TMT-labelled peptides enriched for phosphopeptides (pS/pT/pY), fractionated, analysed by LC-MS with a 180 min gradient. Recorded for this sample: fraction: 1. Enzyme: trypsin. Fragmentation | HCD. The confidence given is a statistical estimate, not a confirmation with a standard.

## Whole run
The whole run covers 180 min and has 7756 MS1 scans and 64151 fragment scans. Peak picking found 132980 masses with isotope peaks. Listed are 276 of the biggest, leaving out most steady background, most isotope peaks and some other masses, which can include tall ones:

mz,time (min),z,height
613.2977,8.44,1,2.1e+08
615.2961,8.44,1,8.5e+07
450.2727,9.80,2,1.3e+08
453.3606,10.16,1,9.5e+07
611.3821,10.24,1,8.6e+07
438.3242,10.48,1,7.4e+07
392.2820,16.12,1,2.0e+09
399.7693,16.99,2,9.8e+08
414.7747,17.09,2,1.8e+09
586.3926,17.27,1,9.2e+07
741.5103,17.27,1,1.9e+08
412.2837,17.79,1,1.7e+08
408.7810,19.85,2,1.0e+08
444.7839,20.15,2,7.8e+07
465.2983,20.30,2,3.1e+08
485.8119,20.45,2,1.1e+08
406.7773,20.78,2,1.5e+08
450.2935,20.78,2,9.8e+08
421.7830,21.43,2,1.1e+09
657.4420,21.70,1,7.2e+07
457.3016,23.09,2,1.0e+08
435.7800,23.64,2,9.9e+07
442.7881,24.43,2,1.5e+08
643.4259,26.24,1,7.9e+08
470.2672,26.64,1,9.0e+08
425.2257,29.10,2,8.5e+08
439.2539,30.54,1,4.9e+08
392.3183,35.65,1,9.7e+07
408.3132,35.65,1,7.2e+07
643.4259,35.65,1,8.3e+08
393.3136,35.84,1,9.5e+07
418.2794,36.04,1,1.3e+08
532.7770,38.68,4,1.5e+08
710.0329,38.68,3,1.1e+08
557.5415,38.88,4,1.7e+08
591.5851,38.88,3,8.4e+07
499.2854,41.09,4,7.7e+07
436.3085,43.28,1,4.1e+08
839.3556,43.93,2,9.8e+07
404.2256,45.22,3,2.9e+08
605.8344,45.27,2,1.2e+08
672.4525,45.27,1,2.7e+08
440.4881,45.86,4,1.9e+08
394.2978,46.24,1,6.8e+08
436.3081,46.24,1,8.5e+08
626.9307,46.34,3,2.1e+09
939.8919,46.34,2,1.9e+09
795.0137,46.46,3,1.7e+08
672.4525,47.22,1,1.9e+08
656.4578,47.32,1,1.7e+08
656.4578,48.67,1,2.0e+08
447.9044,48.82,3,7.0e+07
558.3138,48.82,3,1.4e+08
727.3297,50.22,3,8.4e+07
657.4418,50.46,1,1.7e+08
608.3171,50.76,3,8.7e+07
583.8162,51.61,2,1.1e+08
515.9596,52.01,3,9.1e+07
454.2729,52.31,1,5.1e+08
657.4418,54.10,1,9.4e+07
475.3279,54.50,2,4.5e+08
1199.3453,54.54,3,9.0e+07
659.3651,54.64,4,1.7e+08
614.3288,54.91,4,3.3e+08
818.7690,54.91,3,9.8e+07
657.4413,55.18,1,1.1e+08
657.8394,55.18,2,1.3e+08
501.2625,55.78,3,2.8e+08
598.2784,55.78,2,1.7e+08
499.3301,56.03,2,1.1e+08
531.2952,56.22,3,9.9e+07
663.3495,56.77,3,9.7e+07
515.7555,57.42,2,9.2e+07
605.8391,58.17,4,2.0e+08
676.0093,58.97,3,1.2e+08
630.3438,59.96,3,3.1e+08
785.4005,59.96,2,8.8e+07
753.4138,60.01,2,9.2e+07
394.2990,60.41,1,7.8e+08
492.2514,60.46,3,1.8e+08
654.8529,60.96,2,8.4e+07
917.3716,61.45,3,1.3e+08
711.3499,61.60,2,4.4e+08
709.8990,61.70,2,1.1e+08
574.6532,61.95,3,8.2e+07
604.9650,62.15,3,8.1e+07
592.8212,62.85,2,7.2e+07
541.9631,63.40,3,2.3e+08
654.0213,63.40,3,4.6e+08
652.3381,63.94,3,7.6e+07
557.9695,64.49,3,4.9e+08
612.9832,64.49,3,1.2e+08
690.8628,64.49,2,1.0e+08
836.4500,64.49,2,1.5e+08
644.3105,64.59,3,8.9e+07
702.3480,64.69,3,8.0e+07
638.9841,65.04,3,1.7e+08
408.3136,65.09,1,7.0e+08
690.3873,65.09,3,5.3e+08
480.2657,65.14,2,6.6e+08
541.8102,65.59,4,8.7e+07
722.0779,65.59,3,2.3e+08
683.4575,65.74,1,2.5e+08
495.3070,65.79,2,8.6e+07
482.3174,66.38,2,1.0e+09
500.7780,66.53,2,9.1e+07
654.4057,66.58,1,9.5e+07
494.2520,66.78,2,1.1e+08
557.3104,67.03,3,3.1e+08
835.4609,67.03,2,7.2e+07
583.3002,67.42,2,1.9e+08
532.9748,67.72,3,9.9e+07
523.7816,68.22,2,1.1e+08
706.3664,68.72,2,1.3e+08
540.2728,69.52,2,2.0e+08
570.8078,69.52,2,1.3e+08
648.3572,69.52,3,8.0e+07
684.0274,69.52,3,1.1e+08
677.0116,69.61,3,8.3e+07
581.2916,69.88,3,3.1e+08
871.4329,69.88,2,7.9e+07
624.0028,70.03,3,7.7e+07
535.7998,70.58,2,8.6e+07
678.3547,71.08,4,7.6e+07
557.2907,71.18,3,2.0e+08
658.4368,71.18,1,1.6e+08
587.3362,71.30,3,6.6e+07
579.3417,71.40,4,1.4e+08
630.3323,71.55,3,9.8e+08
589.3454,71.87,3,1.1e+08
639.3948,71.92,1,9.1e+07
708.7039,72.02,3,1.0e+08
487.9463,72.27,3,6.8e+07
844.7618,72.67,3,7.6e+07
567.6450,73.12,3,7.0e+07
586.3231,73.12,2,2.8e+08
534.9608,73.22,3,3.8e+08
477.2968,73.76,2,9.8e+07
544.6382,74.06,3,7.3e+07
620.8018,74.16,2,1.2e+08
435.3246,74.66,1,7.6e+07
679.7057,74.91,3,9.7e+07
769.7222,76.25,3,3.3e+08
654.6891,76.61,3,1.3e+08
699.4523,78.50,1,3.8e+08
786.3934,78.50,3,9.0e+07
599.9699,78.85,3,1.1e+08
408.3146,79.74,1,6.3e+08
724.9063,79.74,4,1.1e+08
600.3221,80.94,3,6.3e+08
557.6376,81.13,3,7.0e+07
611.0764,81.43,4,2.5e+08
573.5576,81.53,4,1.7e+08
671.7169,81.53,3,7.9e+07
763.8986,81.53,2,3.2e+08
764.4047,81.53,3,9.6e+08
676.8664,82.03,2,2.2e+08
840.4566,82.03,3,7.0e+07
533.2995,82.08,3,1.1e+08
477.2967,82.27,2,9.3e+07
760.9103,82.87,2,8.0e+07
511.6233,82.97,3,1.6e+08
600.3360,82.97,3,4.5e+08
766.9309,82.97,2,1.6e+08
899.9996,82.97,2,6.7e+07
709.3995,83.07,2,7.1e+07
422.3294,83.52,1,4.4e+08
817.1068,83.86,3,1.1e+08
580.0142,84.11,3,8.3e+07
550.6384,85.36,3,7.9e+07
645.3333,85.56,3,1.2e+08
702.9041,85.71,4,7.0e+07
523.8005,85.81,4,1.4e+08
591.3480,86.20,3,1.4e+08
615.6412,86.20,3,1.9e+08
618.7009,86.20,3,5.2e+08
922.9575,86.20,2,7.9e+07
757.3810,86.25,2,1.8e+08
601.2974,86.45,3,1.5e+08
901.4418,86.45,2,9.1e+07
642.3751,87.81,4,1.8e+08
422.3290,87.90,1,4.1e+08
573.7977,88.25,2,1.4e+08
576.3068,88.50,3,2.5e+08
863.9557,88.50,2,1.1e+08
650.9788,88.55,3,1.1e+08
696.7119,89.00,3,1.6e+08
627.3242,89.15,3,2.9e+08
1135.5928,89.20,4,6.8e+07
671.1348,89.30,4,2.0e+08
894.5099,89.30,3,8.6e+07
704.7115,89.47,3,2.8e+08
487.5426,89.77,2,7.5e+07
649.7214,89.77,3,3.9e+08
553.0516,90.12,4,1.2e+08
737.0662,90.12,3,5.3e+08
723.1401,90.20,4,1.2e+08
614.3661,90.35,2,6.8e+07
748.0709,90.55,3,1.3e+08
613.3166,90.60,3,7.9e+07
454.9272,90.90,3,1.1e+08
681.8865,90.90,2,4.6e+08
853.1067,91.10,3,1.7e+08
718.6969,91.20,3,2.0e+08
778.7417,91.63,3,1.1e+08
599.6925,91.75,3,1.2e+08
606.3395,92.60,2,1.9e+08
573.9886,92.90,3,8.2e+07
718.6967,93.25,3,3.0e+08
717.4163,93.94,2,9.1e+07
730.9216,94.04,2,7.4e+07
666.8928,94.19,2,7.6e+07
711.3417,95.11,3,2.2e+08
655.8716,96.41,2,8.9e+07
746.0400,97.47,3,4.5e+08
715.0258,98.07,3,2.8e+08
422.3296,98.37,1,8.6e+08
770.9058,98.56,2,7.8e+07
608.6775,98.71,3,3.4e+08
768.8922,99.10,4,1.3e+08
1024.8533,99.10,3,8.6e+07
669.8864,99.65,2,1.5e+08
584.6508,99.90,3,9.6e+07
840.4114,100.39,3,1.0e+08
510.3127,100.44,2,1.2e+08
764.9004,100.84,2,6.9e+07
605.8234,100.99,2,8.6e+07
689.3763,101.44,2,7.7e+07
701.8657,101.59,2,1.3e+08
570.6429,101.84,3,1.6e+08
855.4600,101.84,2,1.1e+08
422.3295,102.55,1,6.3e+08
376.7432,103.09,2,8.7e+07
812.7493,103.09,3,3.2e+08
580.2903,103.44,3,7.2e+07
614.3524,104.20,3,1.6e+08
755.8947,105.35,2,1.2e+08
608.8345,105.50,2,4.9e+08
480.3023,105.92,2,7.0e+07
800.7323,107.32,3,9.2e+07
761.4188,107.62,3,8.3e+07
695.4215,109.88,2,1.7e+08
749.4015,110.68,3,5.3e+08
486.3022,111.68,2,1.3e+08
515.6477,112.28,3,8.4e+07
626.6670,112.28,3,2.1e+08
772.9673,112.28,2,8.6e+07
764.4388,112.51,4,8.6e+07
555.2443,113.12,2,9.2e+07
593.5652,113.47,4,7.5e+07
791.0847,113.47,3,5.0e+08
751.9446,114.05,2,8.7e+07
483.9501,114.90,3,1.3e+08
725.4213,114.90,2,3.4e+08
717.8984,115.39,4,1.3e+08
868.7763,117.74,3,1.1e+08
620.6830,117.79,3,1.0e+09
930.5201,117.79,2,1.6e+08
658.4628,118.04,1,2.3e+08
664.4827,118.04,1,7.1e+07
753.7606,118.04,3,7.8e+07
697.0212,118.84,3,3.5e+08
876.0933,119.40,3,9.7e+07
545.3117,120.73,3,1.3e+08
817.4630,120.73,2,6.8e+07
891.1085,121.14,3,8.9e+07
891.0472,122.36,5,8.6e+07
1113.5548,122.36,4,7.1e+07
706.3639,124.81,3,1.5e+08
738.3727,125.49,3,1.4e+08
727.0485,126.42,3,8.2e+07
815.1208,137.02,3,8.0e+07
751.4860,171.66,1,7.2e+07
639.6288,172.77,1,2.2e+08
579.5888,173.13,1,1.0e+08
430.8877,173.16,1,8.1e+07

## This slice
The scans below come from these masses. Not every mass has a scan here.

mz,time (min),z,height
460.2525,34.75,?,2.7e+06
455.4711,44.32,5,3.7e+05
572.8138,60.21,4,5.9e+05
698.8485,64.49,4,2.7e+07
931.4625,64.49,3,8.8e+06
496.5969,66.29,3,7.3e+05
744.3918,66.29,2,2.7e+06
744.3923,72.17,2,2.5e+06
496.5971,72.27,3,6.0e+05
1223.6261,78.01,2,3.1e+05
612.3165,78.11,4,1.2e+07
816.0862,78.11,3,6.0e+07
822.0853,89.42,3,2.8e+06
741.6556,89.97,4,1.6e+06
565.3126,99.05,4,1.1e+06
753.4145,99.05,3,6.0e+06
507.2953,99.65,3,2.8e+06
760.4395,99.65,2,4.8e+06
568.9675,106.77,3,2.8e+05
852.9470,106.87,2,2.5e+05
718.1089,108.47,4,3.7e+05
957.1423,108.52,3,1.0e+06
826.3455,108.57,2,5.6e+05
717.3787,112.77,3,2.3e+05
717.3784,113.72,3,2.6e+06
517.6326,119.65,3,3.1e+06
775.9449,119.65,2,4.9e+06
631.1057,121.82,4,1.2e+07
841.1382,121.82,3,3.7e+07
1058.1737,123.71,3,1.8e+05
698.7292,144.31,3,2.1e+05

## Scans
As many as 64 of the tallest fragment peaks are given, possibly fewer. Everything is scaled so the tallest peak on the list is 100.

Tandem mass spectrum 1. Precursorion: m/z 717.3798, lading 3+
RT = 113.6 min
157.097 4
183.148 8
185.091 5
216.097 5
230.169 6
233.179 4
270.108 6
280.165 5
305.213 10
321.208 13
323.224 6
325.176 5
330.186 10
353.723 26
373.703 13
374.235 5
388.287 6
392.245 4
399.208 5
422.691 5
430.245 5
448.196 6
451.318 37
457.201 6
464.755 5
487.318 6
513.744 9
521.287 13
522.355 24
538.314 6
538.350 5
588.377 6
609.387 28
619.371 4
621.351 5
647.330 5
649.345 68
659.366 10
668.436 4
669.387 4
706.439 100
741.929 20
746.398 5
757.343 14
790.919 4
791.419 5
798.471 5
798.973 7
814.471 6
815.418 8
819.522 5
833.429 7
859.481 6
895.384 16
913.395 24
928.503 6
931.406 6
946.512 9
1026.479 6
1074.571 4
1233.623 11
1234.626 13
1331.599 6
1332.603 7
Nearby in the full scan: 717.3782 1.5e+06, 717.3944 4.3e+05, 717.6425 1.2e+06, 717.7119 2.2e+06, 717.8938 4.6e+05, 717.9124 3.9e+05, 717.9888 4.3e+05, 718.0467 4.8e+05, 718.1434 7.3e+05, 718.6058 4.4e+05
Annotated peaks: 157.097 -> int PS-CO, 185.091 -> int PS, 305.213 -> intact tag, 353.723 -> y4^2, 451.318 -> y1, 487.318 -> b2-H3PO4, 522.355 -> y2, 609.387 -> y3, 659.366 -> b4-H3PO4, 706.439 -> y4, 746.398 -> b5-H3PO4, 757.343 -> b4, 819.522 -> y5, 833.429 -> b6-H3PO4, 913.395 -> b6-H2O, 931.406 -> b6, 946.512 -> b7-H3PO4, 1026.479 -> b7-H2O, 1233.623 -> b10-H3PO4, 1234.626 -> b10-H3PO4 13C, 1331.599 -> b10, 1332.603 -> b10 13C
ID: [TMTpro]-S[Phospho]LGDSSLATDLPSAK[TMTpro] (80%)

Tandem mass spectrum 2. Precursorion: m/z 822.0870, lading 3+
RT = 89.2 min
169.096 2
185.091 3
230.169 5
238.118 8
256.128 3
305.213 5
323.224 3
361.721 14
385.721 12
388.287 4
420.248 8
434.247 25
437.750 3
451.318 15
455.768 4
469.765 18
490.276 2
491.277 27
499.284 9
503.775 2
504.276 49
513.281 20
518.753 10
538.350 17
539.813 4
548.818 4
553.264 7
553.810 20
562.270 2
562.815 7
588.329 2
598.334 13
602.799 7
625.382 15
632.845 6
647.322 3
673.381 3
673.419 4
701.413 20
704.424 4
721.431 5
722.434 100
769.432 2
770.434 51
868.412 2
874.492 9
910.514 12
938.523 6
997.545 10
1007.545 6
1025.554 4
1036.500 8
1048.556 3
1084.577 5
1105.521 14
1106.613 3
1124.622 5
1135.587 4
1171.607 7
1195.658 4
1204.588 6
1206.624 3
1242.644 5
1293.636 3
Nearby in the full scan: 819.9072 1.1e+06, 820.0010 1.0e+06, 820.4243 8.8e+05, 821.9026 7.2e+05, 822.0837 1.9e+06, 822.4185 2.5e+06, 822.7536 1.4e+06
Annotated peaks: 169.096 -> int AP, 185.091 -> int PS, 238.118 -> int PAS-H2O, 256.128 -> int PAS, 305.213 -> intact tag, 361.721 -> y4^2, 451.318 -> y1, 490.276 -> y7-H2O^2, 491.277 -> b2, 538.350 -> y2, 588.329 -> b3, 625.382 -> y3, 673.419 -> a4, 701.413 -> b4, 704.424 -> y4-H2O, 722.434 -> y4, 770.434 -> b5-H3PO4, 868.412 -> b5, 910.514 -> y6, 938.523 -> b7-H3PO4, 997.545 -> y7, 1025.554 -> b8-H3PO4, 1036.500 -> b7, 1084.577 -> y8, 1105.521 -> b8-H2O, 1124.622 -> b9-H3PO4, 1171.607 -> y9, 1195.658 -> b10-H3PO4, 1204.588 -> b9-H2O, 1242.644 -> y10, 1293.636 -> b10
ID: [TMTpro]-DAPIS[Phospho]PASVASSSSTPSSK[TMTpro] (99%)

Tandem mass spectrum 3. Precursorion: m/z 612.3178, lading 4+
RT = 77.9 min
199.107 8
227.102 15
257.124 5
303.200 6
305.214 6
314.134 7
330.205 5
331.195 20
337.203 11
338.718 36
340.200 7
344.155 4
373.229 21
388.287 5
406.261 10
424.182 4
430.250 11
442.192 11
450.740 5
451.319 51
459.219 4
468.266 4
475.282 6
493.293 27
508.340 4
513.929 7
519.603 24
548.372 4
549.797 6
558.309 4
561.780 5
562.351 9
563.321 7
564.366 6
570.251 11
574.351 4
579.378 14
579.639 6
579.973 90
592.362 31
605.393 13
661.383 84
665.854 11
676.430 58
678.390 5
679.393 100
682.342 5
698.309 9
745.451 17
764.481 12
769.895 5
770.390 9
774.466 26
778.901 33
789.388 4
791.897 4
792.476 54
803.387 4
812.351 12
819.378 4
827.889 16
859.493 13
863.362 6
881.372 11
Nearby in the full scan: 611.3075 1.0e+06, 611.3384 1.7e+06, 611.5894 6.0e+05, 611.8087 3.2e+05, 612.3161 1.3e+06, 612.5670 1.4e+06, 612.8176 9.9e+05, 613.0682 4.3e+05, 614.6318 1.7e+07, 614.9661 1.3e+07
Annotated peaks: 199.107 -> int PE-CO, 227.102 -> int PE, 257.124 -> int QQ, 305.214 -> intact tag, 314.134 -> int PES, 330.205 -> y3-NH3^2, 338.718 -> y3^2, 344.155 -> int SQQ, 373.229 -> y4-H3PO4^2, 406.261 -> b1, 430.250 -> y5-H3PO4^2, 442.192 -> int PESQ, 451.319 -> y1, 475.282 -> b2-H2O, 493.293 -> b2, 558.309 -> y7-H3PO4^2, 562.351 -> y2-NH3, 564.366 -> a3, 570.251 -> int PESQQ, 574.351 -> b3-H2O, 579.378 -> y2, 592.362 -> b3, 661.383 -> b4-H2O, 665.854 -> y9-H3PO4^2, 676.430 -> y3, 679.393 -> b4, 698.309 -> int PESQQQ, 745.451 -> y4-H3PO4, 764.481 -> a5, 774.466 -> b5-H2O, 778.901 -> y11-H3PO4^2, 792.476 -> b5, 819.378 -> y11-NH3^2, 827.889 -> y11^2, 859.493 -> y5-H3PO4
ID: [TMTpro]-TSVSLPESQQQNS[Phospho]PQK[TMTpro] (99%)

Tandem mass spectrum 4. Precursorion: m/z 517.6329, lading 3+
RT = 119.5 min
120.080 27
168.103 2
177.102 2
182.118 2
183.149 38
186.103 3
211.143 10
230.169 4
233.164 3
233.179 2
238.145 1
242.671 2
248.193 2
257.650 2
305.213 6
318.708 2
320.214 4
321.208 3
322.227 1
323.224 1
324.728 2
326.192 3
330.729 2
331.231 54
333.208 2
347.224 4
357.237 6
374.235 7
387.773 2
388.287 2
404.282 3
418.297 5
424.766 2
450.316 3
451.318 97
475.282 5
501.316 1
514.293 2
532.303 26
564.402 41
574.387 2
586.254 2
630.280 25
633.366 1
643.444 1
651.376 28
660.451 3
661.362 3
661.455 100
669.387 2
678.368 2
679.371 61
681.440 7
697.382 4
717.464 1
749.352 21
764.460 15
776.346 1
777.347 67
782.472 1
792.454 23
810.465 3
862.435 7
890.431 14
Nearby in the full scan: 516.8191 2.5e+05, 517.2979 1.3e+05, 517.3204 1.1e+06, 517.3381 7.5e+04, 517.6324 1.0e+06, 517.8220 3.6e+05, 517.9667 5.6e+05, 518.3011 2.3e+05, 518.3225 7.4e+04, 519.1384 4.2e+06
Annotated peaks: 120.080 -> imm. F, 183.149 -> int IP-CO, 211.143 -> int IP, 305.213 -> intact tag, 331.231 -> y3^2, 387.773 -> y4^2, 451.318 -> y1, 475.282 -> b2-H3PO4, 532.303 -> b3-H3PO4, 564.402 -> y2, 630.280 -> b3, 643.444 -> y3-H2O, 661.455 -> y3, 679.371 -> b4-H3PO4, 749.352 -> a4, 777.347 -> b4, 792.454 -> b5-H3PO4, 862.435 -> a5, 890.431 -> b5
ID: [TMTpro]-S[Phospho]TGFIPIK[TMTpro] (85%) / [TMTpro]-ST[Phospho]GFIPIK[TMTpro] (15%)
Same sequence; the site is what is uncertain.

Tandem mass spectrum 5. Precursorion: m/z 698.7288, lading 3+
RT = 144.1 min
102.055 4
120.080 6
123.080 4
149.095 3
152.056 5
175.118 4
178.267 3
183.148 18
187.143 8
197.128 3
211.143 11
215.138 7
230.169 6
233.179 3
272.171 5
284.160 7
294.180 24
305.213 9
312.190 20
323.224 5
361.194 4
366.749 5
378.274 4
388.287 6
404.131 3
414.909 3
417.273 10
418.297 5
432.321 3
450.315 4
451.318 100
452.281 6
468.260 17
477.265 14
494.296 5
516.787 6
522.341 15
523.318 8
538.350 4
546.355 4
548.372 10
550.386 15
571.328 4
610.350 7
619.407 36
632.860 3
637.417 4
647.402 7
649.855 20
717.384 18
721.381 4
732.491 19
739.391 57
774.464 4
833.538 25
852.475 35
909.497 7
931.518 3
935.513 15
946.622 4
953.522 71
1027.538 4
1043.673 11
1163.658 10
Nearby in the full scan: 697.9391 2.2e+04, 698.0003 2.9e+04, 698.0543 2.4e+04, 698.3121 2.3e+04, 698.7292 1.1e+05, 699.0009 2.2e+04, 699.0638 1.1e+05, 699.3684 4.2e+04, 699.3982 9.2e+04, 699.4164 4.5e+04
Annotated peaks: 102.055 -> imm. E, 120.080 -> imm. F, 183.148 -> int PI-CO, 187.143 -> int IT-CO, 197.128 -> int IT-H2O, 211.143 -> int PI, 215.138 -> int IT, 294.180 -> int ITP-H2O, 305.213 -> intact tag, 312.190 -> int ITP, 366.749 -> y4-H3PO4^2, 417.273 -> y5-H3PO4^2, 451.318 -> y1, 452.281 -> b1, 522.341 -> y7-H3PO4^2, 523.318 -> b2, 550.386 -> y2, 571.328 -> y7^2, 610.350 -> b3, 619.407 -> y3-H3PO4, 717.384 -> y3, 721.381 -> b4-H2O, 732.491 -> y4-H3PO4, 739.391 -> b4, 833.538 -> y5-H3PO4, 852.475 -> b5, 931.518 -> y5, 935.513 -> b6-H2O, 946.622 -> y6-H3PO4, 953.522 -> b6, 1043.673 -> y7-H3PO4, 1163.658 -> b8
ID: [TMTpro]-FASEITPITIS[Phospho]VK[TMTpro] (99%)

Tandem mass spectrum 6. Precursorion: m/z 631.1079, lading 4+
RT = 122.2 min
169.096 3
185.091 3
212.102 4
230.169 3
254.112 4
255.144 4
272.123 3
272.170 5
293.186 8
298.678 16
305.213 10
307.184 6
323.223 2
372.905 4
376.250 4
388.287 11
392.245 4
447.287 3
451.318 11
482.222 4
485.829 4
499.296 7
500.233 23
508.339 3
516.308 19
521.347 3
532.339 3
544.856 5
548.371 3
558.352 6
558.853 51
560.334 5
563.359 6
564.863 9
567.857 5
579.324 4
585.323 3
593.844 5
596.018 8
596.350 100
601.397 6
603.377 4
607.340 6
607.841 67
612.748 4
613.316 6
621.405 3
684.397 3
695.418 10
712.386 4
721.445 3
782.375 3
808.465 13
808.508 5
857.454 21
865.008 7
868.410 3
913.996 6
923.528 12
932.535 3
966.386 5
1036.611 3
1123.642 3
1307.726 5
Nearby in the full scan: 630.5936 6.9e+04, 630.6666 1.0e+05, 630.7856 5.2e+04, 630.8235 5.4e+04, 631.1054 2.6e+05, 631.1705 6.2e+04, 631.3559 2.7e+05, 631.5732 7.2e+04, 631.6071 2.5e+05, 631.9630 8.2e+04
Annotated peaks: 169.096 -> int PA, 185.091 -> int PS, 212.102 -> int PN, 254.112 -> int PSS-H2O, 255.144 -> y2-NH3, 272.123 -> int PSS, 272.170 -> y2, 298.678 -> y5^2, 305.213 -> intact tag, 376.250 -> b1, 447.287 -> b2, 499.296 -> y4, 500.233 -> int PSSLD, 516.308 -> b3-H3PO4, 558.853 -> b6-H3PO4^2, 579.324 -> y5-NH3, 596.350 -> y5, 601.397 -> int PAK[TMTpro], 607.841 -> b6^2, 613.316 -> int PSSLDL, 684.397 -> b5-H3PO4, 695.418 -> y6, 782.375 -> b5, 808.465 -> b11-H3PO4^2, 808.508 -> y7, 857.454 -> b11^2, 865.008 -> b12-H3PO4^2, 913.996 -> b12^2, 923.528 -> y8, 1036.611 -> y9, 1123.642 -> y10, 1307.726 -> y12
ID: [TMTpro]-AAS[Phospho]PAK[TMTpro]PSSLDLVPNLPR (99%)

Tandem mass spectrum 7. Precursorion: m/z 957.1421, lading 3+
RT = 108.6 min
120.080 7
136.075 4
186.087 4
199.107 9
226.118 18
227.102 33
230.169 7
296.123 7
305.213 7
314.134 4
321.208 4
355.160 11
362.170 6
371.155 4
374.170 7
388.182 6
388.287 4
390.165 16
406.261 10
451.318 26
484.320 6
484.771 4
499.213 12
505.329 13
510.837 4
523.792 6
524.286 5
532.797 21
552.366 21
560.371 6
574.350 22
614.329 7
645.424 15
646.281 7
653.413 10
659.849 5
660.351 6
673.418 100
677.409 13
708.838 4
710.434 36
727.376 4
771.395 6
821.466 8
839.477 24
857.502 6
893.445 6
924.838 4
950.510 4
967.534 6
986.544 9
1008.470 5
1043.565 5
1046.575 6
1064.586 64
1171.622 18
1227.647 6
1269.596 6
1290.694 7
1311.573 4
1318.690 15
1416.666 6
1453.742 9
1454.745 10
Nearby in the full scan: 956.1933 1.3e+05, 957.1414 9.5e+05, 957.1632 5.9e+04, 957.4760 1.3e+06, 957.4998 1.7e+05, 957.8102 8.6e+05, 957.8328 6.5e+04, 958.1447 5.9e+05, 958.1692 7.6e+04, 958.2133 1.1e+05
Annotated peaks: 120.080 -> imm. F, 136.075 -> imm. Y, 186.087 -> int GQ, 199.107 -> int PE-CO, 226.118 -> int PQ, 227.102 -> int PE, 296.123 -> int PSE-H2O, 305.213 -> intact tag, 314.134 -> int PSE, 355.160 -> int PQE, 371.155 -> int PSEG, 374.170 -> int FPE, 390.165 -> int PEY, 406.261 -> b1, 451.318 -> y1, 499.213 -> int PSEGQ, 505.329 -> b2, 523.792 -> y7-H2O^2, 524.286 -> y7-NH3^2, 532.797 -> y7^2, 552.366 -> y2, 574.350 -> b3-H3PO4, 614.329 -> y8^2, 646.281 -> int PSEGQF, 653.413 -> y3, 673.418 -> b4-H3PO4, 710.434 -> y4, 727.376 -> y10^2, 771.395 -> b4, 821.466 -> y5-H2O, 839.477 -> y5, 857.502 -> b6-H3PO4, 893.445 -> y13^2, 950.510 -> y6-NH3, 967.534 -> y6, 986.544 -> b7-H3PO4, 1043.565 -> b8-H3PO4, 1046.575 -> y7-H2O, 1064.586 -> y7, 1171.622 -> b9-H3PO4, 1227.647 -> y8, 1269.596 -> b9, 1318.690 -> b10-H3PO4, 1416.666 -> b10, 1453.742 -> y10, 1454.745 -> y10 13C
ID: [TMTpro]-TVS[Phospho]VPSEGQFPEYPQEGTTK[TMTpro] (98%)

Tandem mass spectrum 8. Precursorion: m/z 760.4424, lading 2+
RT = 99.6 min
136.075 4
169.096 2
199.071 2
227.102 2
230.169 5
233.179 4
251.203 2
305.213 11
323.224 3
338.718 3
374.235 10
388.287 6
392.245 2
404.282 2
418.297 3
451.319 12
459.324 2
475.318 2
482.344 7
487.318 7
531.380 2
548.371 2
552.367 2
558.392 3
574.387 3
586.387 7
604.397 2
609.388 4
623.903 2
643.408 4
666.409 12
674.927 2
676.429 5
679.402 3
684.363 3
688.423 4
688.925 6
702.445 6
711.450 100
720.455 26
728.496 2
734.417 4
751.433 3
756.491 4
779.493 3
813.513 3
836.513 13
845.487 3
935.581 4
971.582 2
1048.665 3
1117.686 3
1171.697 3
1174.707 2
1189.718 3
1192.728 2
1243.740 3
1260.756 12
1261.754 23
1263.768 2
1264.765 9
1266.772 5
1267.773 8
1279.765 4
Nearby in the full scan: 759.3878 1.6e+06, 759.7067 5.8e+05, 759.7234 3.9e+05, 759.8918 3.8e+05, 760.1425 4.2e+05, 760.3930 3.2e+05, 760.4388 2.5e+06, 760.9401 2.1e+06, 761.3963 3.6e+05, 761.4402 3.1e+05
Annotated peaks: 305.213 -> intact tag, 451.319 -> y1, 487.318 -> b2-H3PO4, 552.367 -> y2, 586.387 -> b3-H3PO4, 609.388 -> y3, 643.408 -> b4-H3PO4, 666.409 -> y4, 684.363 -> b3, 711.450 -> p-H3PO4^2, 751.433 -> p-H2O^2, 756.491 -> b5-H3PO4, 779.493 -> y5, 813.513 -> b6-H3PO4, 836.513 -> y6, 935.581 -> y7, 971.582 -> b8-H3PO4, 1048.665 -> y8
ID: [TMTpro]-S[Phospho]LVGLGGTK[TMTpro] (99%)

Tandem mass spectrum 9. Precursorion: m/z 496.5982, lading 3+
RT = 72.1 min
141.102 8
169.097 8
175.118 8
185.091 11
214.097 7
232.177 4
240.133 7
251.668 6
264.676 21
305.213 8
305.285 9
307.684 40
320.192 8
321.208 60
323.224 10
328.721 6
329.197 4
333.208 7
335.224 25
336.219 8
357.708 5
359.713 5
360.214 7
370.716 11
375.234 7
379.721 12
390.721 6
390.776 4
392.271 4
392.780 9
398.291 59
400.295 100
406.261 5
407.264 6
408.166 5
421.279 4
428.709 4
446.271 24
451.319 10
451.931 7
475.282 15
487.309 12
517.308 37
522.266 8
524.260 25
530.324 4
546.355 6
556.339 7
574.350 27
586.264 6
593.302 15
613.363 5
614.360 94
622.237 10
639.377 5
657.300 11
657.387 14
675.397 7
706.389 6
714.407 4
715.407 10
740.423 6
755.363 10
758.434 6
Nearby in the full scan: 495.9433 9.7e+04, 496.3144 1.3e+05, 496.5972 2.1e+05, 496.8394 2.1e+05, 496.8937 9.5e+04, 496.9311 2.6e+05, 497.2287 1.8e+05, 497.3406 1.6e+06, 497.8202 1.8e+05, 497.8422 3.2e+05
Annotated peaks: 175.118 -> y1, 240.133 -> int PAA, 305.213 -> intact tag, 307.684 -> y6^2, 375.234 -> y3, 406.261 -> b1, 446.271 -> y4, 475.282 -> b2-H3PO4, 517.308 -> y5, 574.350 -> b3-H3PO4, 614.360 -> y6, 675.397 -> b4-H3PO4, 715.407 -> y7, 755.363 -> b4-H2O
ID: [TMTpro]-TS[Phospho]VTTPAALSR (95%)

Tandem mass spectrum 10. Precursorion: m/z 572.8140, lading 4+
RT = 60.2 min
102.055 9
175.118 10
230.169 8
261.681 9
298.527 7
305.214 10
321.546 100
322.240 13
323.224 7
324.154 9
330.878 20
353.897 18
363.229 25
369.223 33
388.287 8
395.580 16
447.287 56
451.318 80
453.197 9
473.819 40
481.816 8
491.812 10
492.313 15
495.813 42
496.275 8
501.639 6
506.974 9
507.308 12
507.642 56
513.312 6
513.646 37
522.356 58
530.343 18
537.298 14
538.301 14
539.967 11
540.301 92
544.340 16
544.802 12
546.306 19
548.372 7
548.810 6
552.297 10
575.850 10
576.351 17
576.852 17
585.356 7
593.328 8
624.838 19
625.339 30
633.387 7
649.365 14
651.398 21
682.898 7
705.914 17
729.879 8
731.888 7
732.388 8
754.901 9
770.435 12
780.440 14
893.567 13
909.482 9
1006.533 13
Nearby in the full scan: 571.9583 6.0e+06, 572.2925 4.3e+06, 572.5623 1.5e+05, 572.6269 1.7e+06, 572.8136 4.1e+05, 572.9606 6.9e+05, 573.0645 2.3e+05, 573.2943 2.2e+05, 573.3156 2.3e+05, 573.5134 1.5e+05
Annotated peaks: 102.055 -> imm. E, 261.681 -> y2^2, 305.214 -> intact tag, 324.154 -> int PPE, 447.287 -> b3-H3PO4^2, 451.318 -> y1, 453.197 -> int PPEE, 495.813 -> b4-H3PO4^2, 496.275 -> b3^2, 522.356 -> y2, 544.340 -> b5-H3PO4^2, 544.802 -> b4^2, 552.297 -> y7^2, 593.328 -> b5^2, 633.387 -> y3-H2O, 651.398 -> y3, 705.914 -> b8-H3PO4^2, 754.901 -> b8^2, 770.435 -> b9-H3PO4^2, 780.440 -> y4, 893.567 -> b3-H3PO4, 909.482 -> y5, 1006.533 -> y6
ID: [TMTpro]-SK[TMTpro]S[Phospho]PPPPEEEAK[TMTpro] (65%) / [TMTpro]-S[Phospho]K[TMTpro]SPPPPEEEAK[TMTpro] (30%)
Same sequence; the site is what is uncertain.

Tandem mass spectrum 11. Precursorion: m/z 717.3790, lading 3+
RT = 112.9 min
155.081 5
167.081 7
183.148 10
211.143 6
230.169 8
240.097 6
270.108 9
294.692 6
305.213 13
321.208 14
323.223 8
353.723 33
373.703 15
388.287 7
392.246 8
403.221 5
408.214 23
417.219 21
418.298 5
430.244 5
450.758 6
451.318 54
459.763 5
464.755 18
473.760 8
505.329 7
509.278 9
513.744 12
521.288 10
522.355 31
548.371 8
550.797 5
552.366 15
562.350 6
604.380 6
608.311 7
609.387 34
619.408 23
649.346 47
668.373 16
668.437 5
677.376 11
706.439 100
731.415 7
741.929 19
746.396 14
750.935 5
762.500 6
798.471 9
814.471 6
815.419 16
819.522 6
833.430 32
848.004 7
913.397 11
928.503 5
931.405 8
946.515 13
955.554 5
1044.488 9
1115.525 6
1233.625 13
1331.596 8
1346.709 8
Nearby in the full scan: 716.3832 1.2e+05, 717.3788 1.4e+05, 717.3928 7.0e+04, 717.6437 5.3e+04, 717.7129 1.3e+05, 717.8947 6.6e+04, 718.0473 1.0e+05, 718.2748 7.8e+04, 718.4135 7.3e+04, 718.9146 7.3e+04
Annotated peaks: 183.148 -> int LP-CO, 211.143 -> int LP, 305.213 -> intact tag, 353.723 -> y4^2, 392.246 -> b1, 451.318 -> y1, 505.329 -> b2, 522.355 -> y2, 562.350 -> b3, 609.387 -> y3, 677.376 -> b4, 706.439 -> y4, 746.396 -> b5-H3PO4, 819.522 -> y5, 833.430 -> b6-H3PO4, 913.397 -> b6-H2O, 931.405 -> b6, 946.515 -> b7-H3PO4, 1044.488 -> b7, 1115.525 -> b8, 1233.625 -> b10-H3PO4, 1331.596 -> b10, 1346.709 -> b11-H3PO4
ID: [TMTpro]-SLGDS[Phospho]SLATDLPSAK[TMTpro] (95%)

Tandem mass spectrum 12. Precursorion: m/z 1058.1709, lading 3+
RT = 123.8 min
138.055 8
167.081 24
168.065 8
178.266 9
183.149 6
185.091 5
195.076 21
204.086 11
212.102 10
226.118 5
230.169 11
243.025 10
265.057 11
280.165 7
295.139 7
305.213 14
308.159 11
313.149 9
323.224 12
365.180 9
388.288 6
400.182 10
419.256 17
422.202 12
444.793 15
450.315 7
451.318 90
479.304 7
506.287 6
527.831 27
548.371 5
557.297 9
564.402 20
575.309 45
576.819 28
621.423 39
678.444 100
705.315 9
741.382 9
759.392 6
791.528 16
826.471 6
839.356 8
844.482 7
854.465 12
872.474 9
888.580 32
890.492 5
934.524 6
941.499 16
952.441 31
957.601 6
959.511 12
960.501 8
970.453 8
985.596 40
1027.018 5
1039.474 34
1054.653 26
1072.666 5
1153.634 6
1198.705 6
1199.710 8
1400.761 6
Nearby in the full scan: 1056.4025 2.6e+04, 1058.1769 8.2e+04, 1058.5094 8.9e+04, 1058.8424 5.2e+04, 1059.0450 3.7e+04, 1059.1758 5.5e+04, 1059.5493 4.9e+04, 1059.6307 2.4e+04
Annotated peaks: 167.081 -> int PS-H2O, 185.091 -> int PS, 212.102 -> int PN, 265.057 -> int S[Phospho]P, 295.139 -> int PNT-H2O, 305.213 -> intact tag, 313.149 -> int PNT, 400.182 -> int SPNT, 419.256 -> b1, 444.793 -> y6^2, 451.318 -> y1, 479.304 -> y7-H3PO4^2, 506.287 -> b2, 527.831 -> y8-H3PO4^2, 564.402 -> y2, 575.309 -> b3-H3PO4, 576.819 -> y8^2, 621.423 -> y3, 678.444 -> y4, 759.392 -> b5-H3PO4, 791.528 -> y5, 839.356 -> b5-H2O, 872.474 -> b6-H3PO4, 888.580 -> y6, 952.441 -> b6-H2O, 957.601 -> y7-H3PO4, 959.511 -> b7-H3PO4, 970.453 -> b6, 1039.474 -> b7-H2O, 1054.653 -> y8-H3PO4, 1198.705 -> y10-H3PO4, 1199.710 -> y10-H3PO4 13C, 1400.761 -> y12-H3PO4
ID: [TMTpro]-NSS[Phospho]PSISPNTSFASDGSPS[Phospho]PLGGIK[TMTpro] (98%)

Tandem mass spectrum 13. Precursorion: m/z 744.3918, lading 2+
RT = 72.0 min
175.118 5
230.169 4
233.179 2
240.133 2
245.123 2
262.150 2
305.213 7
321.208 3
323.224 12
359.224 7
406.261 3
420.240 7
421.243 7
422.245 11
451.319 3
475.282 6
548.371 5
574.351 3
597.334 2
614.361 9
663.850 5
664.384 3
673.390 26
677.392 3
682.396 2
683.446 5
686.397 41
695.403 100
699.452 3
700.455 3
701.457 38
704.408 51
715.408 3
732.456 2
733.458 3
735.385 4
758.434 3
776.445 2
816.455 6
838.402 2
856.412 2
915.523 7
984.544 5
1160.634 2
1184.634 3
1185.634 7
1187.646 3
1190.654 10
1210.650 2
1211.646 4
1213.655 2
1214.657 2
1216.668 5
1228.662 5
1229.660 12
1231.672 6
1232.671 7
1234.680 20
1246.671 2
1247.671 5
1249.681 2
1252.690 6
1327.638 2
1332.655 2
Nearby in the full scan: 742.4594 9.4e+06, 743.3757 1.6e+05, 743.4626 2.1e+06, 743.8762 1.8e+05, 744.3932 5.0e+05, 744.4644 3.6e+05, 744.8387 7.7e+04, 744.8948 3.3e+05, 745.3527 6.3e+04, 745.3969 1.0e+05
Same neutral mass as scan 9, in a different charge state and at about the same time. Recurring here: scan 9's b1, y1, y6 and y7.
Annotated peaks: 175.118 -> y1, 240.133 -> int PAA, 245.123 -> y2-NH3, 262.150 -> y2, 305.213 -> intact tag, 406.261 -> b1, 475.282 -> b2-H3PO4, 574.351 -> b3-H3PO4, 597.334 -> y6-NH3, 614.361 -> y6, 695.403 -> p-H3PO4^2, 715.408 -> y7, 735.385 -> p-H2O^2, 776.445 -> b5-H3PO4, 816.455 -> y8, 856.412 -> b5-H2O, 915.523 -> y9, 984.544 -> y10-H3PO4
ID: [TMTpro]-TS[Phospho]VTTPAALSR (98%)

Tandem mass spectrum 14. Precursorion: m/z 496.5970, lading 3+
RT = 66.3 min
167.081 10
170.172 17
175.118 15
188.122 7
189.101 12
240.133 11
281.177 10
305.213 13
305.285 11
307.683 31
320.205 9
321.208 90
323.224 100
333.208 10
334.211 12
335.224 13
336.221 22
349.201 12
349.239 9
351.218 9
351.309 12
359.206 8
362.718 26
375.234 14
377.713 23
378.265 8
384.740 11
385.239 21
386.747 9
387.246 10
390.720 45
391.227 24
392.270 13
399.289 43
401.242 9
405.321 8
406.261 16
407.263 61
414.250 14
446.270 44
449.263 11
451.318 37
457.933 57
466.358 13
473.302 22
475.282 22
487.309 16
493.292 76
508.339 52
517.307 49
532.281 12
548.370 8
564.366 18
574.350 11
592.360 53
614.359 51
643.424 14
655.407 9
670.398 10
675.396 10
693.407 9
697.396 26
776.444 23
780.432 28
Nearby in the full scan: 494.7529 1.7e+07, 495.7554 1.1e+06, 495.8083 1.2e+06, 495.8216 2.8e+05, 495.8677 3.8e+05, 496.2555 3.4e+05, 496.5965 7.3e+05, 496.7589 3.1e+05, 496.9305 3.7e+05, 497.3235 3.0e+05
The same neutral mass as scan 13, at another charge, but 6 min earlier. A modification may sit on another residue here, which would move the fragments between the two sites. Shared peaks include scan 13's b1, y1 and y6.
Annotated peaks: 175.118 -> y1, 188.122 -> y3^2, 240.133 -> int PAA, 305.213 -> intact tag, 307.683 -> y6^2, 349.201 -> y7-H3PO4^2, 375.234 -> y3, 378.265 -> a1, 406.261 -> b1, 446.270 -> y4, 449.263 -> y9-H3PO4^2, 475.282 -> b2-H2O, 493.292 -> b2, 517.307 -> y5, 564.366 -> a3, 574.350 -> b3-H2O, 592.360 -> b3, 614.359 -> y6, 675.396 -> b4-H2O, 693.407 -> b4, 697.396 -> y7-H3PO4, 776.444 -> b5-H3PO4
ID: [TMTpro]-TSVTT[Phospho]PAALSR (99%)

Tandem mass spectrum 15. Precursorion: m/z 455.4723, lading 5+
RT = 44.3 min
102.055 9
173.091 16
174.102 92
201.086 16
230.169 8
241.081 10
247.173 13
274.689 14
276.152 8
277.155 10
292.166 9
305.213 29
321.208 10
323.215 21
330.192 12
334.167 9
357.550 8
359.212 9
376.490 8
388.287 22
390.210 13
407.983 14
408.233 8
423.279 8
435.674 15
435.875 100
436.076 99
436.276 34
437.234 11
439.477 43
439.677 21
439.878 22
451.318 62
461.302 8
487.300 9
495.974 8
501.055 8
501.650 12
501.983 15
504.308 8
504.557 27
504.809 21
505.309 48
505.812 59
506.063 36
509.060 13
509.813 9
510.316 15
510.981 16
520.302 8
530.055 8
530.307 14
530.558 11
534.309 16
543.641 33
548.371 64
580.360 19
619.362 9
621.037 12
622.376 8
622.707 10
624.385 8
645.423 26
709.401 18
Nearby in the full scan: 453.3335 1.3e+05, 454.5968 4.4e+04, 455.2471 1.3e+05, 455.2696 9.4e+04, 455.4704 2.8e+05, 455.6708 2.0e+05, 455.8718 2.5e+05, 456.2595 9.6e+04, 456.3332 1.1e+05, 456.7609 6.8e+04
Annotated peaks: 102.055 -> imm. E, 274.689 -> y2^2, 305.213 -> intact tag, 323.215 -> y3^2, 330.192 -> b3-H3PO4^2, 334.167 -> b5^3, 435.875 -> p-H3PO4^5, 436.076 -> p-H3PO4^5 13C, 436.276 -> p-H3PO4^5 13C2, 451.318 -> y1, 543.641 -> b8^3, 548.371 -> y2, 645.423 -> y3
ID: [TMTpro]-RES[Phospho]SRPVK[TMTpro]PPK[TMTpro] (80%) / [TMTpro]-RESS[Phospho]RPVK[TMTpro]PPK[TMTpro] (15%)
Same sequence; the site is what is uncertain.

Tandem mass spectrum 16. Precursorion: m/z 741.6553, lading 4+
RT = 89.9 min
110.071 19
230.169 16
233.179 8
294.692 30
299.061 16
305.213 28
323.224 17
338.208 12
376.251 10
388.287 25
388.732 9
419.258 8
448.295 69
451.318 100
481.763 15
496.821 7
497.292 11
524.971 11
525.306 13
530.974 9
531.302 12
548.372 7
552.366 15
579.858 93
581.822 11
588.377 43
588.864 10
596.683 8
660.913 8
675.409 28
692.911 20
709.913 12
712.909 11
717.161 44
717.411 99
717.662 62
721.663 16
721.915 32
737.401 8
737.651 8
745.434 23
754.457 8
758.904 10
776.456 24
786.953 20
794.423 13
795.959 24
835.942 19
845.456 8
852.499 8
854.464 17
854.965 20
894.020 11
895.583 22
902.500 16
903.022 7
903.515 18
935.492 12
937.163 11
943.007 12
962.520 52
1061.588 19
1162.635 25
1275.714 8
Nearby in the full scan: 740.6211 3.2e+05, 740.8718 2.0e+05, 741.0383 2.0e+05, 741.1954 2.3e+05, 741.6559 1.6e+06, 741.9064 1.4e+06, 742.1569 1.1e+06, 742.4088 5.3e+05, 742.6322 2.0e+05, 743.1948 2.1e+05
Annotated peaks: 110.071 -> imm. H, 294.692 -> y2^2, 305.213 -> intact tag, 338.208 -> y3^2, 388.732 -> y4^2, 448.295 -> b3^2, 451.318 -> y1, 481.763 -> y6^2, 496.821 -> b4^2, 531.302 -> y7^2, 579.858 -> b6-H3PO4^2, 581.822 -> y8^2, 588.377 -> y2, 675.409 -> y3, 709.913 -> b8-H3PO4^2, 717.161 -> p-H3PO4^4, 717.411 -> p-H3PO4^4 13C, 717.662 -> p-H3PO4^4 13C2, 737.401 -> p-NH3^4, 737.651 -> p-NH3^4 13C, 745.434 -> b9-H3PO4^2, 758.904 -> b8^2, 776.456 -> y4, 794.423 -> b9^2, 795.959 -> b10-H3PO4^2, 835.942 -> b10-H2O^2, 845.456 -> y13-H2O^2, 852.499 -> b11-H3PO4^2, 854.464 -> y13^2, 854.965 -> y13^2 13C, 895.583 -> b3, 903.022 -> b12-H3PO4^2, 943.007 -> b12-H2O^2, 962.520 -> y6, 1061.588 -> y7, 1162.635 -> y8, 1275.714 -> y9
ID: [TMTpro]-GTK[TMTpro]PPS[Phospho]PYATITVGETSHK[TMTpro] (98%)

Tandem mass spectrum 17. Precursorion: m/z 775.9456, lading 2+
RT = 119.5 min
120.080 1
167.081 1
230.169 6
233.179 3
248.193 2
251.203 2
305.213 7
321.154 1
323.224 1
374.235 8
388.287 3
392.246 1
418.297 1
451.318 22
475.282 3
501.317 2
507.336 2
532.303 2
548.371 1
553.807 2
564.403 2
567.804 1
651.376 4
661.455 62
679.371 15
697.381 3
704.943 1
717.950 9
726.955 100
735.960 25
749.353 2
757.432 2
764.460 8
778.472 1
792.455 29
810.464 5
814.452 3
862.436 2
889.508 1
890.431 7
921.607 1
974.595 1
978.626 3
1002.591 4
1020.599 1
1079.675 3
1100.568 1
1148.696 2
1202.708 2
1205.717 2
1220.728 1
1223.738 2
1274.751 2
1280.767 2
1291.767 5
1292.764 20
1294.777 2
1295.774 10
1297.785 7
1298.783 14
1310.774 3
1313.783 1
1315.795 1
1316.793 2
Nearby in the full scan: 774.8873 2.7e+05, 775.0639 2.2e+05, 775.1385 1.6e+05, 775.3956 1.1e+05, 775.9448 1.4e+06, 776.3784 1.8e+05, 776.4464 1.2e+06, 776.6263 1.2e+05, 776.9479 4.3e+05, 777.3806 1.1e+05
Same neutral mass as scan 4, in a different charge state and at about the same time. Shared peaks include scan 4's b5, y1, y2 and y3.
Annotated peaks: 120.080 -> imm. F, 305.213 -> intact tag, 451.318 -> y1, 475.282 -> b2-H3PO4, 532.303 -> b3-H3PO4, 564.403 -> y2, 661.455 -> y3, 679.371 -> b4-H3PO4, 726.955 -> p-H3PO4^2, 792.455 -> b5-H3PO4, 862.436 -> a5, 889.508 -> b6-H3PO4, 890.431 -> b5, 921.607 -> y5, 978.626 -> y6, 1002.591 -> b7-H3PO4, 1079.675 -> y7, 1100.568 -> b7
ID: [TMTpro]-S[Phospho]TGFIPIK[TMTpro] (90%) / [TMTpro]-ST[Phospho]GFIPIK[TMTpro] (10%)
Same sequence; the site is what is uncertain.

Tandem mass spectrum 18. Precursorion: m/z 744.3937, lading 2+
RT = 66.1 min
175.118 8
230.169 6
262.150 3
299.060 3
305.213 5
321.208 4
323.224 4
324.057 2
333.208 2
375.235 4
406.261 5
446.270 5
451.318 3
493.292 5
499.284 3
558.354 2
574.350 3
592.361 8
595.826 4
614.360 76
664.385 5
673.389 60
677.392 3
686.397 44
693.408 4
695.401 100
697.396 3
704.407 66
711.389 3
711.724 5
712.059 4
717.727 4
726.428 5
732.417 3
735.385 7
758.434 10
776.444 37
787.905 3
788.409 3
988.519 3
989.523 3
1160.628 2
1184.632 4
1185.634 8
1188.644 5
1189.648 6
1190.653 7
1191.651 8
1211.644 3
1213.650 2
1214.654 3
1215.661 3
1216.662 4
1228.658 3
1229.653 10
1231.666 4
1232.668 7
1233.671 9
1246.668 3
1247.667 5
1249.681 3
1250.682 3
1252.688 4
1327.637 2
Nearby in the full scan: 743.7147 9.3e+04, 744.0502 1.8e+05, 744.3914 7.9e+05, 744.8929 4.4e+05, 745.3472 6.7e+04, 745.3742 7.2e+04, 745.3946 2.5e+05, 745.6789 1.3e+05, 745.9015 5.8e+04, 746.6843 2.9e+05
The same neutral mass as scan 9, at another charge, but 6 min earlier. A modification may sit on another residue here, which would move the fragments between the two sites. Shared peaks include scan 9's b1, y1, y3, y4 and y6.
Annotated peaks: 175.118 -> y1, 262.150 -> y2, 305.213 -> intact tag, 375.235 -> y3, 406.261 -> b1, 446.270 -> y4, 493.292 -> b2, 574.350 -> b3-H2O, 592.361 -> b3, 614.360 -> y6, 693.408 -> b4, 695.401 -> p-H3PO4^2, 697.396 -> y7-H3PO4, 735.385 -> p-H2O^2, 776.444 -> b5-H3PO4
ID: [TMTpro]-TSVTT[Phospho]PAALSR (99%)

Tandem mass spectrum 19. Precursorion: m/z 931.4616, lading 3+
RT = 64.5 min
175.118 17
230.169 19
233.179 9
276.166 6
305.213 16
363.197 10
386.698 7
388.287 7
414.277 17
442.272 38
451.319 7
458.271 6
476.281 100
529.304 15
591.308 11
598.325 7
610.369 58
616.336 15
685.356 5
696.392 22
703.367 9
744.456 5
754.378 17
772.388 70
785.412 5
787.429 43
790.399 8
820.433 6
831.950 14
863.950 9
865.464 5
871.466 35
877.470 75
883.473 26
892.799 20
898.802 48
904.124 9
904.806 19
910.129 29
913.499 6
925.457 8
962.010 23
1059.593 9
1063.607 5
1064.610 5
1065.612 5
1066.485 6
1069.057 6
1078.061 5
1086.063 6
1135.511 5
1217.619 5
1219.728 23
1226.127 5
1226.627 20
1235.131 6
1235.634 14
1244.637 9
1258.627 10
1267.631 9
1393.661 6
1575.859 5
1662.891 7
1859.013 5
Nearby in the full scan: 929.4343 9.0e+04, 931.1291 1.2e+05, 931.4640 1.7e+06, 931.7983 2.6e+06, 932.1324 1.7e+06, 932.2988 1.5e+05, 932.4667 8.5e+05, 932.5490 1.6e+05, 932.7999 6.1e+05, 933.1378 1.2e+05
Annotated peaks: 175.118 -> y1, 276.166 -> y2, 305.213 -> intact tag, 363.197 -> y3, 386.698 -> b5-H3PO4^2, 414.277 -> a1, 442.272 -> b1, 458.271 -> y4-H2O, 476.281 -> y4, 529.304 -> b2, 591.308 -> y5, 598.325 -> b3-H2O, 610.369 -> y8^2, 616.336 -> b3, 685.356 -> b4-H2O, 703.367 -> b4, 744.456 -> int DK[TMTpro]PV, 772.388 -> b5-H3PO4, 787.429 -> y7, 820.433 -> y12^2, 831.950 -> y13-CH4SO^2, 863.950 -> y13^2, 898.802 -> p-H3PO4^3, 910.129 -> p-CH4SO^3, 925.457 -> p-H2O^3, 962.010 -> y15^2, 1066.485 -> b7, 1135.511 -> b8-H2O, 1219.728 -> y8, 1575.859 -> y12-CH4SO, 1662.891 -> y13-CH4SO, 1859.013 -> y15-CH4SO
ID: [TMTpro]-HSSSS[Phospho]PVSGTM[Oxidation]DK[TMTpro]PVDLSTR (98%)

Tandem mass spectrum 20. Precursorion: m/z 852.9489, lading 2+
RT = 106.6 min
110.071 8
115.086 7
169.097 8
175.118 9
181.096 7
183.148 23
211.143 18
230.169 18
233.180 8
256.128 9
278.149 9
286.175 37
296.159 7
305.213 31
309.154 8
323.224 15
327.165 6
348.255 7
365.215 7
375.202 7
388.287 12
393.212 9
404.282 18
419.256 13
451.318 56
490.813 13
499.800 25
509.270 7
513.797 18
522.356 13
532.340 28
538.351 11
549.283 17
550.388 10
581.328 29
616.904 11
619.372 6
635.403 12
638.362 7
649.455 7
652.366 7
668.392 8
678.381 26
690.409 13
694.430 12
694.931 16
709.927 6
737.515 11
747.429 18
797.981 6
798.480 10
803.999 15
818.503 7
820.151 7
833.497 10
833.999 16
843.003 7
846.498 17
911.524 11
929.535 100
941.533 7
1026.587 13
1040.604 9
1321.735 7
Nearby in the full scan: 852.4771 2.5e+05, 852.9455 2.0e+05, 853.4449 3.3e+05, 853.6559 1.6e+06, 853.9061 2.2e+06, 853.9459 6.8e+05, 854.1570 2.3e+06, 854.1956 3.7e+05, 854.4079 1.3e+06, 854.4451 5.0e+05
Annotated peaks: 278.149 -> int PPT-H2O, 286.175 -> y3, 296.159 -> int PPT, 305.213 -> intact tag, 393.212 -> int PPPT, 404.282 -> b1, 532.340 -> b2, 581.328 -> y6, 678.381 -> y7, 690.409 -> b4, 747.429 -> b5, 818.503 -> a6, 846.498 -> b6, 929.535 -> b7-H3PO4, 1026.587 -> b8-H3PO4, 1321.735 -> b11-H3PO4
ID: [TMTpro]-VQGTGVT[Phospho]PPPTPLG (99%)

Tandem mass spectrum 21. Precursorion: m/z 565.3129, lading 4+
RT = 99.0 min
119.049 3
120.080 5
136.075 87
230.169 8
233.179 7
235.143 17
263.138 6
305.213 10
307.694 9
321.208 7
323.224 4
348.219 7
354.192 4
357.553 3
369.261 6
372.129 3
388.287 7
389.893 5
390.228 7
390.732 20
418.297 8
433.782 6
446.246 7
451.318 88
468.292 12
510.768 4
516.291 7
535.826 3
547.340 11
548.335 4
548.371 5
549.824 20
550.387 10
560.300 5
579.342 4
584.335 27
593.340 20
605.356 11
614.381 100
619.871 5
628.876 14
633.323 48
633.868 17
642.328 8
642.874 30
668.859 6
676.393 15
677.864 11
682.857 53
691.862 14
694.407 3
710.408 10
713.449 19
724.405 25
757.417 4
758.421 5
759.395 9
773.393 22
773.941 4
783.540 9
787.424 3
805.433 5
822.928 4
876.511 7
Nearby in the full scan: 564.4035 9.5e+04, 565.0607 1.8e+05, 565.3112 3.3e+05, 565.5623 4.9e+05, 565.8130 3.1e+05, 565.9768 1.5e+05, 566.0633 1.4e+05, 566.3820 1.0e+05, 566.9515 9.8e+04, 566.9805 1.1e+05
Annotated peaks: 136.075 -> imm. Y, 235.143 -> int VY-CO, 263.138 -> int VY, 305.213 -> intact tag, 307.694 -> y2^2, 369.261 -> b1^2, 433.782 -> b2^2, 451.318 -> y1, 468.292 -> b3-H3PO4^2, 549.824 -> b4-H3PO4^2, 593.340 -> b5-H3PO4^2, 614.381 -> y2, 633.323 -> b5-H2O^2, 642.328 -> b5^2, 642.874 -> b6-H3PO4^2, 682.857 -> b6-H2O^2, 691.862 -> b6^2, 713.449 -> y3, 724.405 -> b7-H3PO4^2, 773.393 -> b7^2, 773.941 -> b8-H3PO4^2, 822.928 -> b8^2, 876.511 -> y4
ID: [TMTpro]-K[TMTpro]ES[Phospho]YSVYVYK[TMTpro] (99%)

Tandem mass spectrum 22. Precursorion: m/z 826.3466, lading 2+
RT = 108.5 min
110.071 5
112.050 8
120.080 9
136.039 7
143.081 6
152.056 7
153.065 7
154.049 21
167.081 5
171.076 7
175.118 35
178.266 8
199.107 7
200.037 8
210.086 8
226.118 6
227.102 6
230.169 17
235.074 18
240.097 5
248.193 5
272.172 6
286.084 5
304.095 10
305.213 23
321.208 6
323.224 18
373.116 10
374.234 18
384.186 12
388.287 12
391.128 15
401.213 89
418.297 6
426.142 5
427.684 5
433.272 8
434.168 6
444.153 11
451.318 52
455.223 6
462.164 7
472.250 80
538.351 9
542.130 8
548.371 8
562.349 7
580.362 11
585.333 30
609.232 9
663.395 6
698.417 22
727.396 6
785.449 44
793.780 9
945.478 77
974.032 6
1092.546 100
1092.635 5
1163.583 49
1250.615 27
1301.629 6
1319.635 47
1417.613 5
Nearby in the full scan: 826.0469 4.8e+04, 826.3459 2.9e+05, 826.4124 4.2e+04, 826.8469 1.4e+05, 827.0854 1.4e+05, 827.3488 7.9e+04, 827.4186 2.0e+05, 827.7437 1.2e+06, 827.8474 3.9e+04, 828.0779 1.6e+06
Annotated peaks: no ion series assigned
ID: no confident match

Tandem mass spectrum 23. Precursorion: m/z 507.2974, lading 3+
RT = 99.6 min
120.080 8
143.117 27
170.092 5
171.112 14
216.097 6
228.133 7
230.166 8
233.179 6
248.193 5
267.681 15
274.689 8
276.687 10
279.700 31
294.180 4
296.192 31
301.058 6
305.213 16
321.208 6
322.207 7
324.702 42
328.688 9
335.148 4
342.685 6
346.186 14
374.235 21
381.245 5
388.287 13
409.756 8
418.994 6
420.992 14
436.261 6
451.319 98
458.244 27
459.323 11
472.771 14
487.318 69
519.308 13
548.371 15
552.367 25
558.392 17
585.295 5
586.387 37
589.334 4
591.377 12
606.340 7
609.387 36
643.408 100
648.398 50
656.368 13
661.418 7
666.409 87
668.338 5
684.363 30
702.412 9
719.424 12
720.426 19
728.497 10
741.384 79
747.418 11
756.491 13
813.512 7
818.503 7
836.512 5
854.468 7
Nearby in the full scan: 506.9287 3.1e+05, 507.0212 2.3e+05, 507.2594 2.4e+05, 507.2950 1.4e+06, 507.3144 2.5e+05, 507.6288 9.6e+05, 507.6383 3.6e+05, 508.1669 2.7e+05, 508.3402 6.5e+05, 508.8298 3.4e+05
Same neutral mass as scan 8, at another charge and at about the same time. Shared peaks include scan 8's b3, y1, y2, y3, y4 and y6.
Annotated peaks: 143.117 -> int GL-CO, 171.112 -> int GL, 216.097 -> int GGT, 228.133 -> int GLG, 267.681 -> y2-H2O^2, 276.687 -> y2^2, 296.192 -> y3-H2O^2, 305.213 -> intact tag, 324.702 -> y4-H2O^2, 381.245 -> y5-H2O^2, 409.756 -> y6-H2O^2, 451.319 -> y1, 487.318 -> b2-H3PO4, 552.367 -> y2, 585.295 -> b2, 586.387 -> b3-H3PO4, 591.377 -> y3-H2O, 609.387 -> y3, 643.408 -> b4-H3PO4, 648.398 -> y4-H2O, 656.368 -> a3, 666.409 -> y4, 684.363 -> b3, 741.384 -> b4, 756.491 -> b5-H3PO4, 813.512 -> b6-H3PO4, 818.503 -> y6-H2O, 836.512 -> y6, 854.468 -> b5
ID: [TMTpro]-S[Phospho]LVGLGGTK[TMTpro] (99%)

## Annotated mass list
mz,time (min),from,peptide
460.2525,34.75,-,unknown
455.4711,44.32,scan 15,[TMTpro]-RES[Phospho]SRPVK[TMTpro]PPK[TMTpro] (site uncertain)
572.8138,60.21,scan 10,[TMTpro]-SK[TMTpro]S[Phospho]PPPPEEEAK[TMTpro] (site uncertain)
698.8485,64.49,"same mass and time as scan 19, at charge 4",[TMTpro]-HSSSS[Phospho]PVSGTM[Oxidation]DK[TMTpro]PVDLSTR
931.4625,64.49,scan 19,[TMTpro]-HSSSS[Phospho]PVSGTM[Oxidation]DK[TMTpro]PVDLSTR
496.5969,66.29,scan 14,[TMTpro]-TSVTT[Phospho]PAALSR
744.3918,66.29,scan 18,[TMTpro]-TSVTT[Phospho]PAALSR
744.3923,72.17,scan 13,[TMTpro]-TS[Phospho]VTTPAALSR
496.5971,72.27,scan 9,[TMTpro]-TS[Phospho]VTTPAALSR
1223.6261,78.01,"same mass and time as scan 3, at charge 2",[TMTpro]-TSVSLPESQQQNS[Phospho]PQK[TMTpro]
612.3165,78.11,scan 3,[TMTpro]-TSVSLPESQQQNS[Phospho]PQK[TMTpro]
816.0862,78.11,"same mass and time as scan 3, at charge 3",[TMTpro]-TSVSLPESQQQNS[Phospho]PQK[TMTpro]
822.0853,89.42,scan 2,[TMTpro]-DAPIS[Phospho]PASVASSSSTPSSK[TMTpro]
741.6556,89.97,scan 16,[TMTpro]-GTK[TMTpro]PPS[Phospho]PYATITVGETSHK[TMTpro]
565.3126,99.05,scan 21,[TMTpro]-K[TMTpro]ES[Phospho]YSVYVYK[TMTpro]
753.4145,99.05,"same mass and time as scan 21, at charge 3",[TMTpro]-K[TMTpro]ES[Phospho]YSVYVYK[TMTpro]
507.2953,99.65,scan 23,[TMTpro]-S[Phospho]LVGLGGTK[TMTpro]
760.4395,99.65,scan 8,[TMTpro]-S[Phospho]LVGLGGTK[TMTpro]
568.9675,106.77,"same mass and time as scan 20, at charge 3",[TMTpro]-VQGTGVT[Phospho]PPPTPLG
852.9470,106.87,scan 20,[TMTpro]-VQGTGVT[Phospho]PPPTPLG
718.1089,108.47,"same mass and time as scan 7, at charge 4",[TMTpro]-TVS[Phospho]VPSEGQFPEYPQEGTTK[TMTpro]
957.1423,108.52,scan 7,[TMTpro]-TVS[Phospho]VPSEGQFPEYPQEGTTK[TMTpro]
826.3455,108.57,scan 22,unknown
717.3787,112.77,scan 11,[TMTpro]-SLGDS[Phospho]SLATDLPSAK[TMTpro]
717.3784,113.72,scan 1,[TMTpro]-S[Phospho]LGDSSLATDLPSAK[TMTpro] (uncertain)
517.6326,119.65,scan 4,[TMTpro]-S[Phospho]TGFIPIK[TMTpro] (site uncertain)
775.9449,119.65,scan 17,[TMTpro]-S[Phospho]TGFIPIK[TMTpro] (site uncertain)
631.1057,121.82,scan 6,[TMTpro]-AAS[Phospho]PAK[TMTpro]PSSLDLVPNLPR
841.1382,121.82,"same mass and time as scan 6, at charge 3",[TMTpro]-AAS[Phospho]PAK[TMTpro]PSSLDLVPNLPR
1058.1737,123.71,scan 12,[TMTpro]-NSS[Phospho]PSISPNTSFASDGSPS[Phospho]PLGGIK[TMTpro]
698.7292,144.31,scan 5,[TMTpro]-FASEITPITIS[Phospho]VK[TMTpro]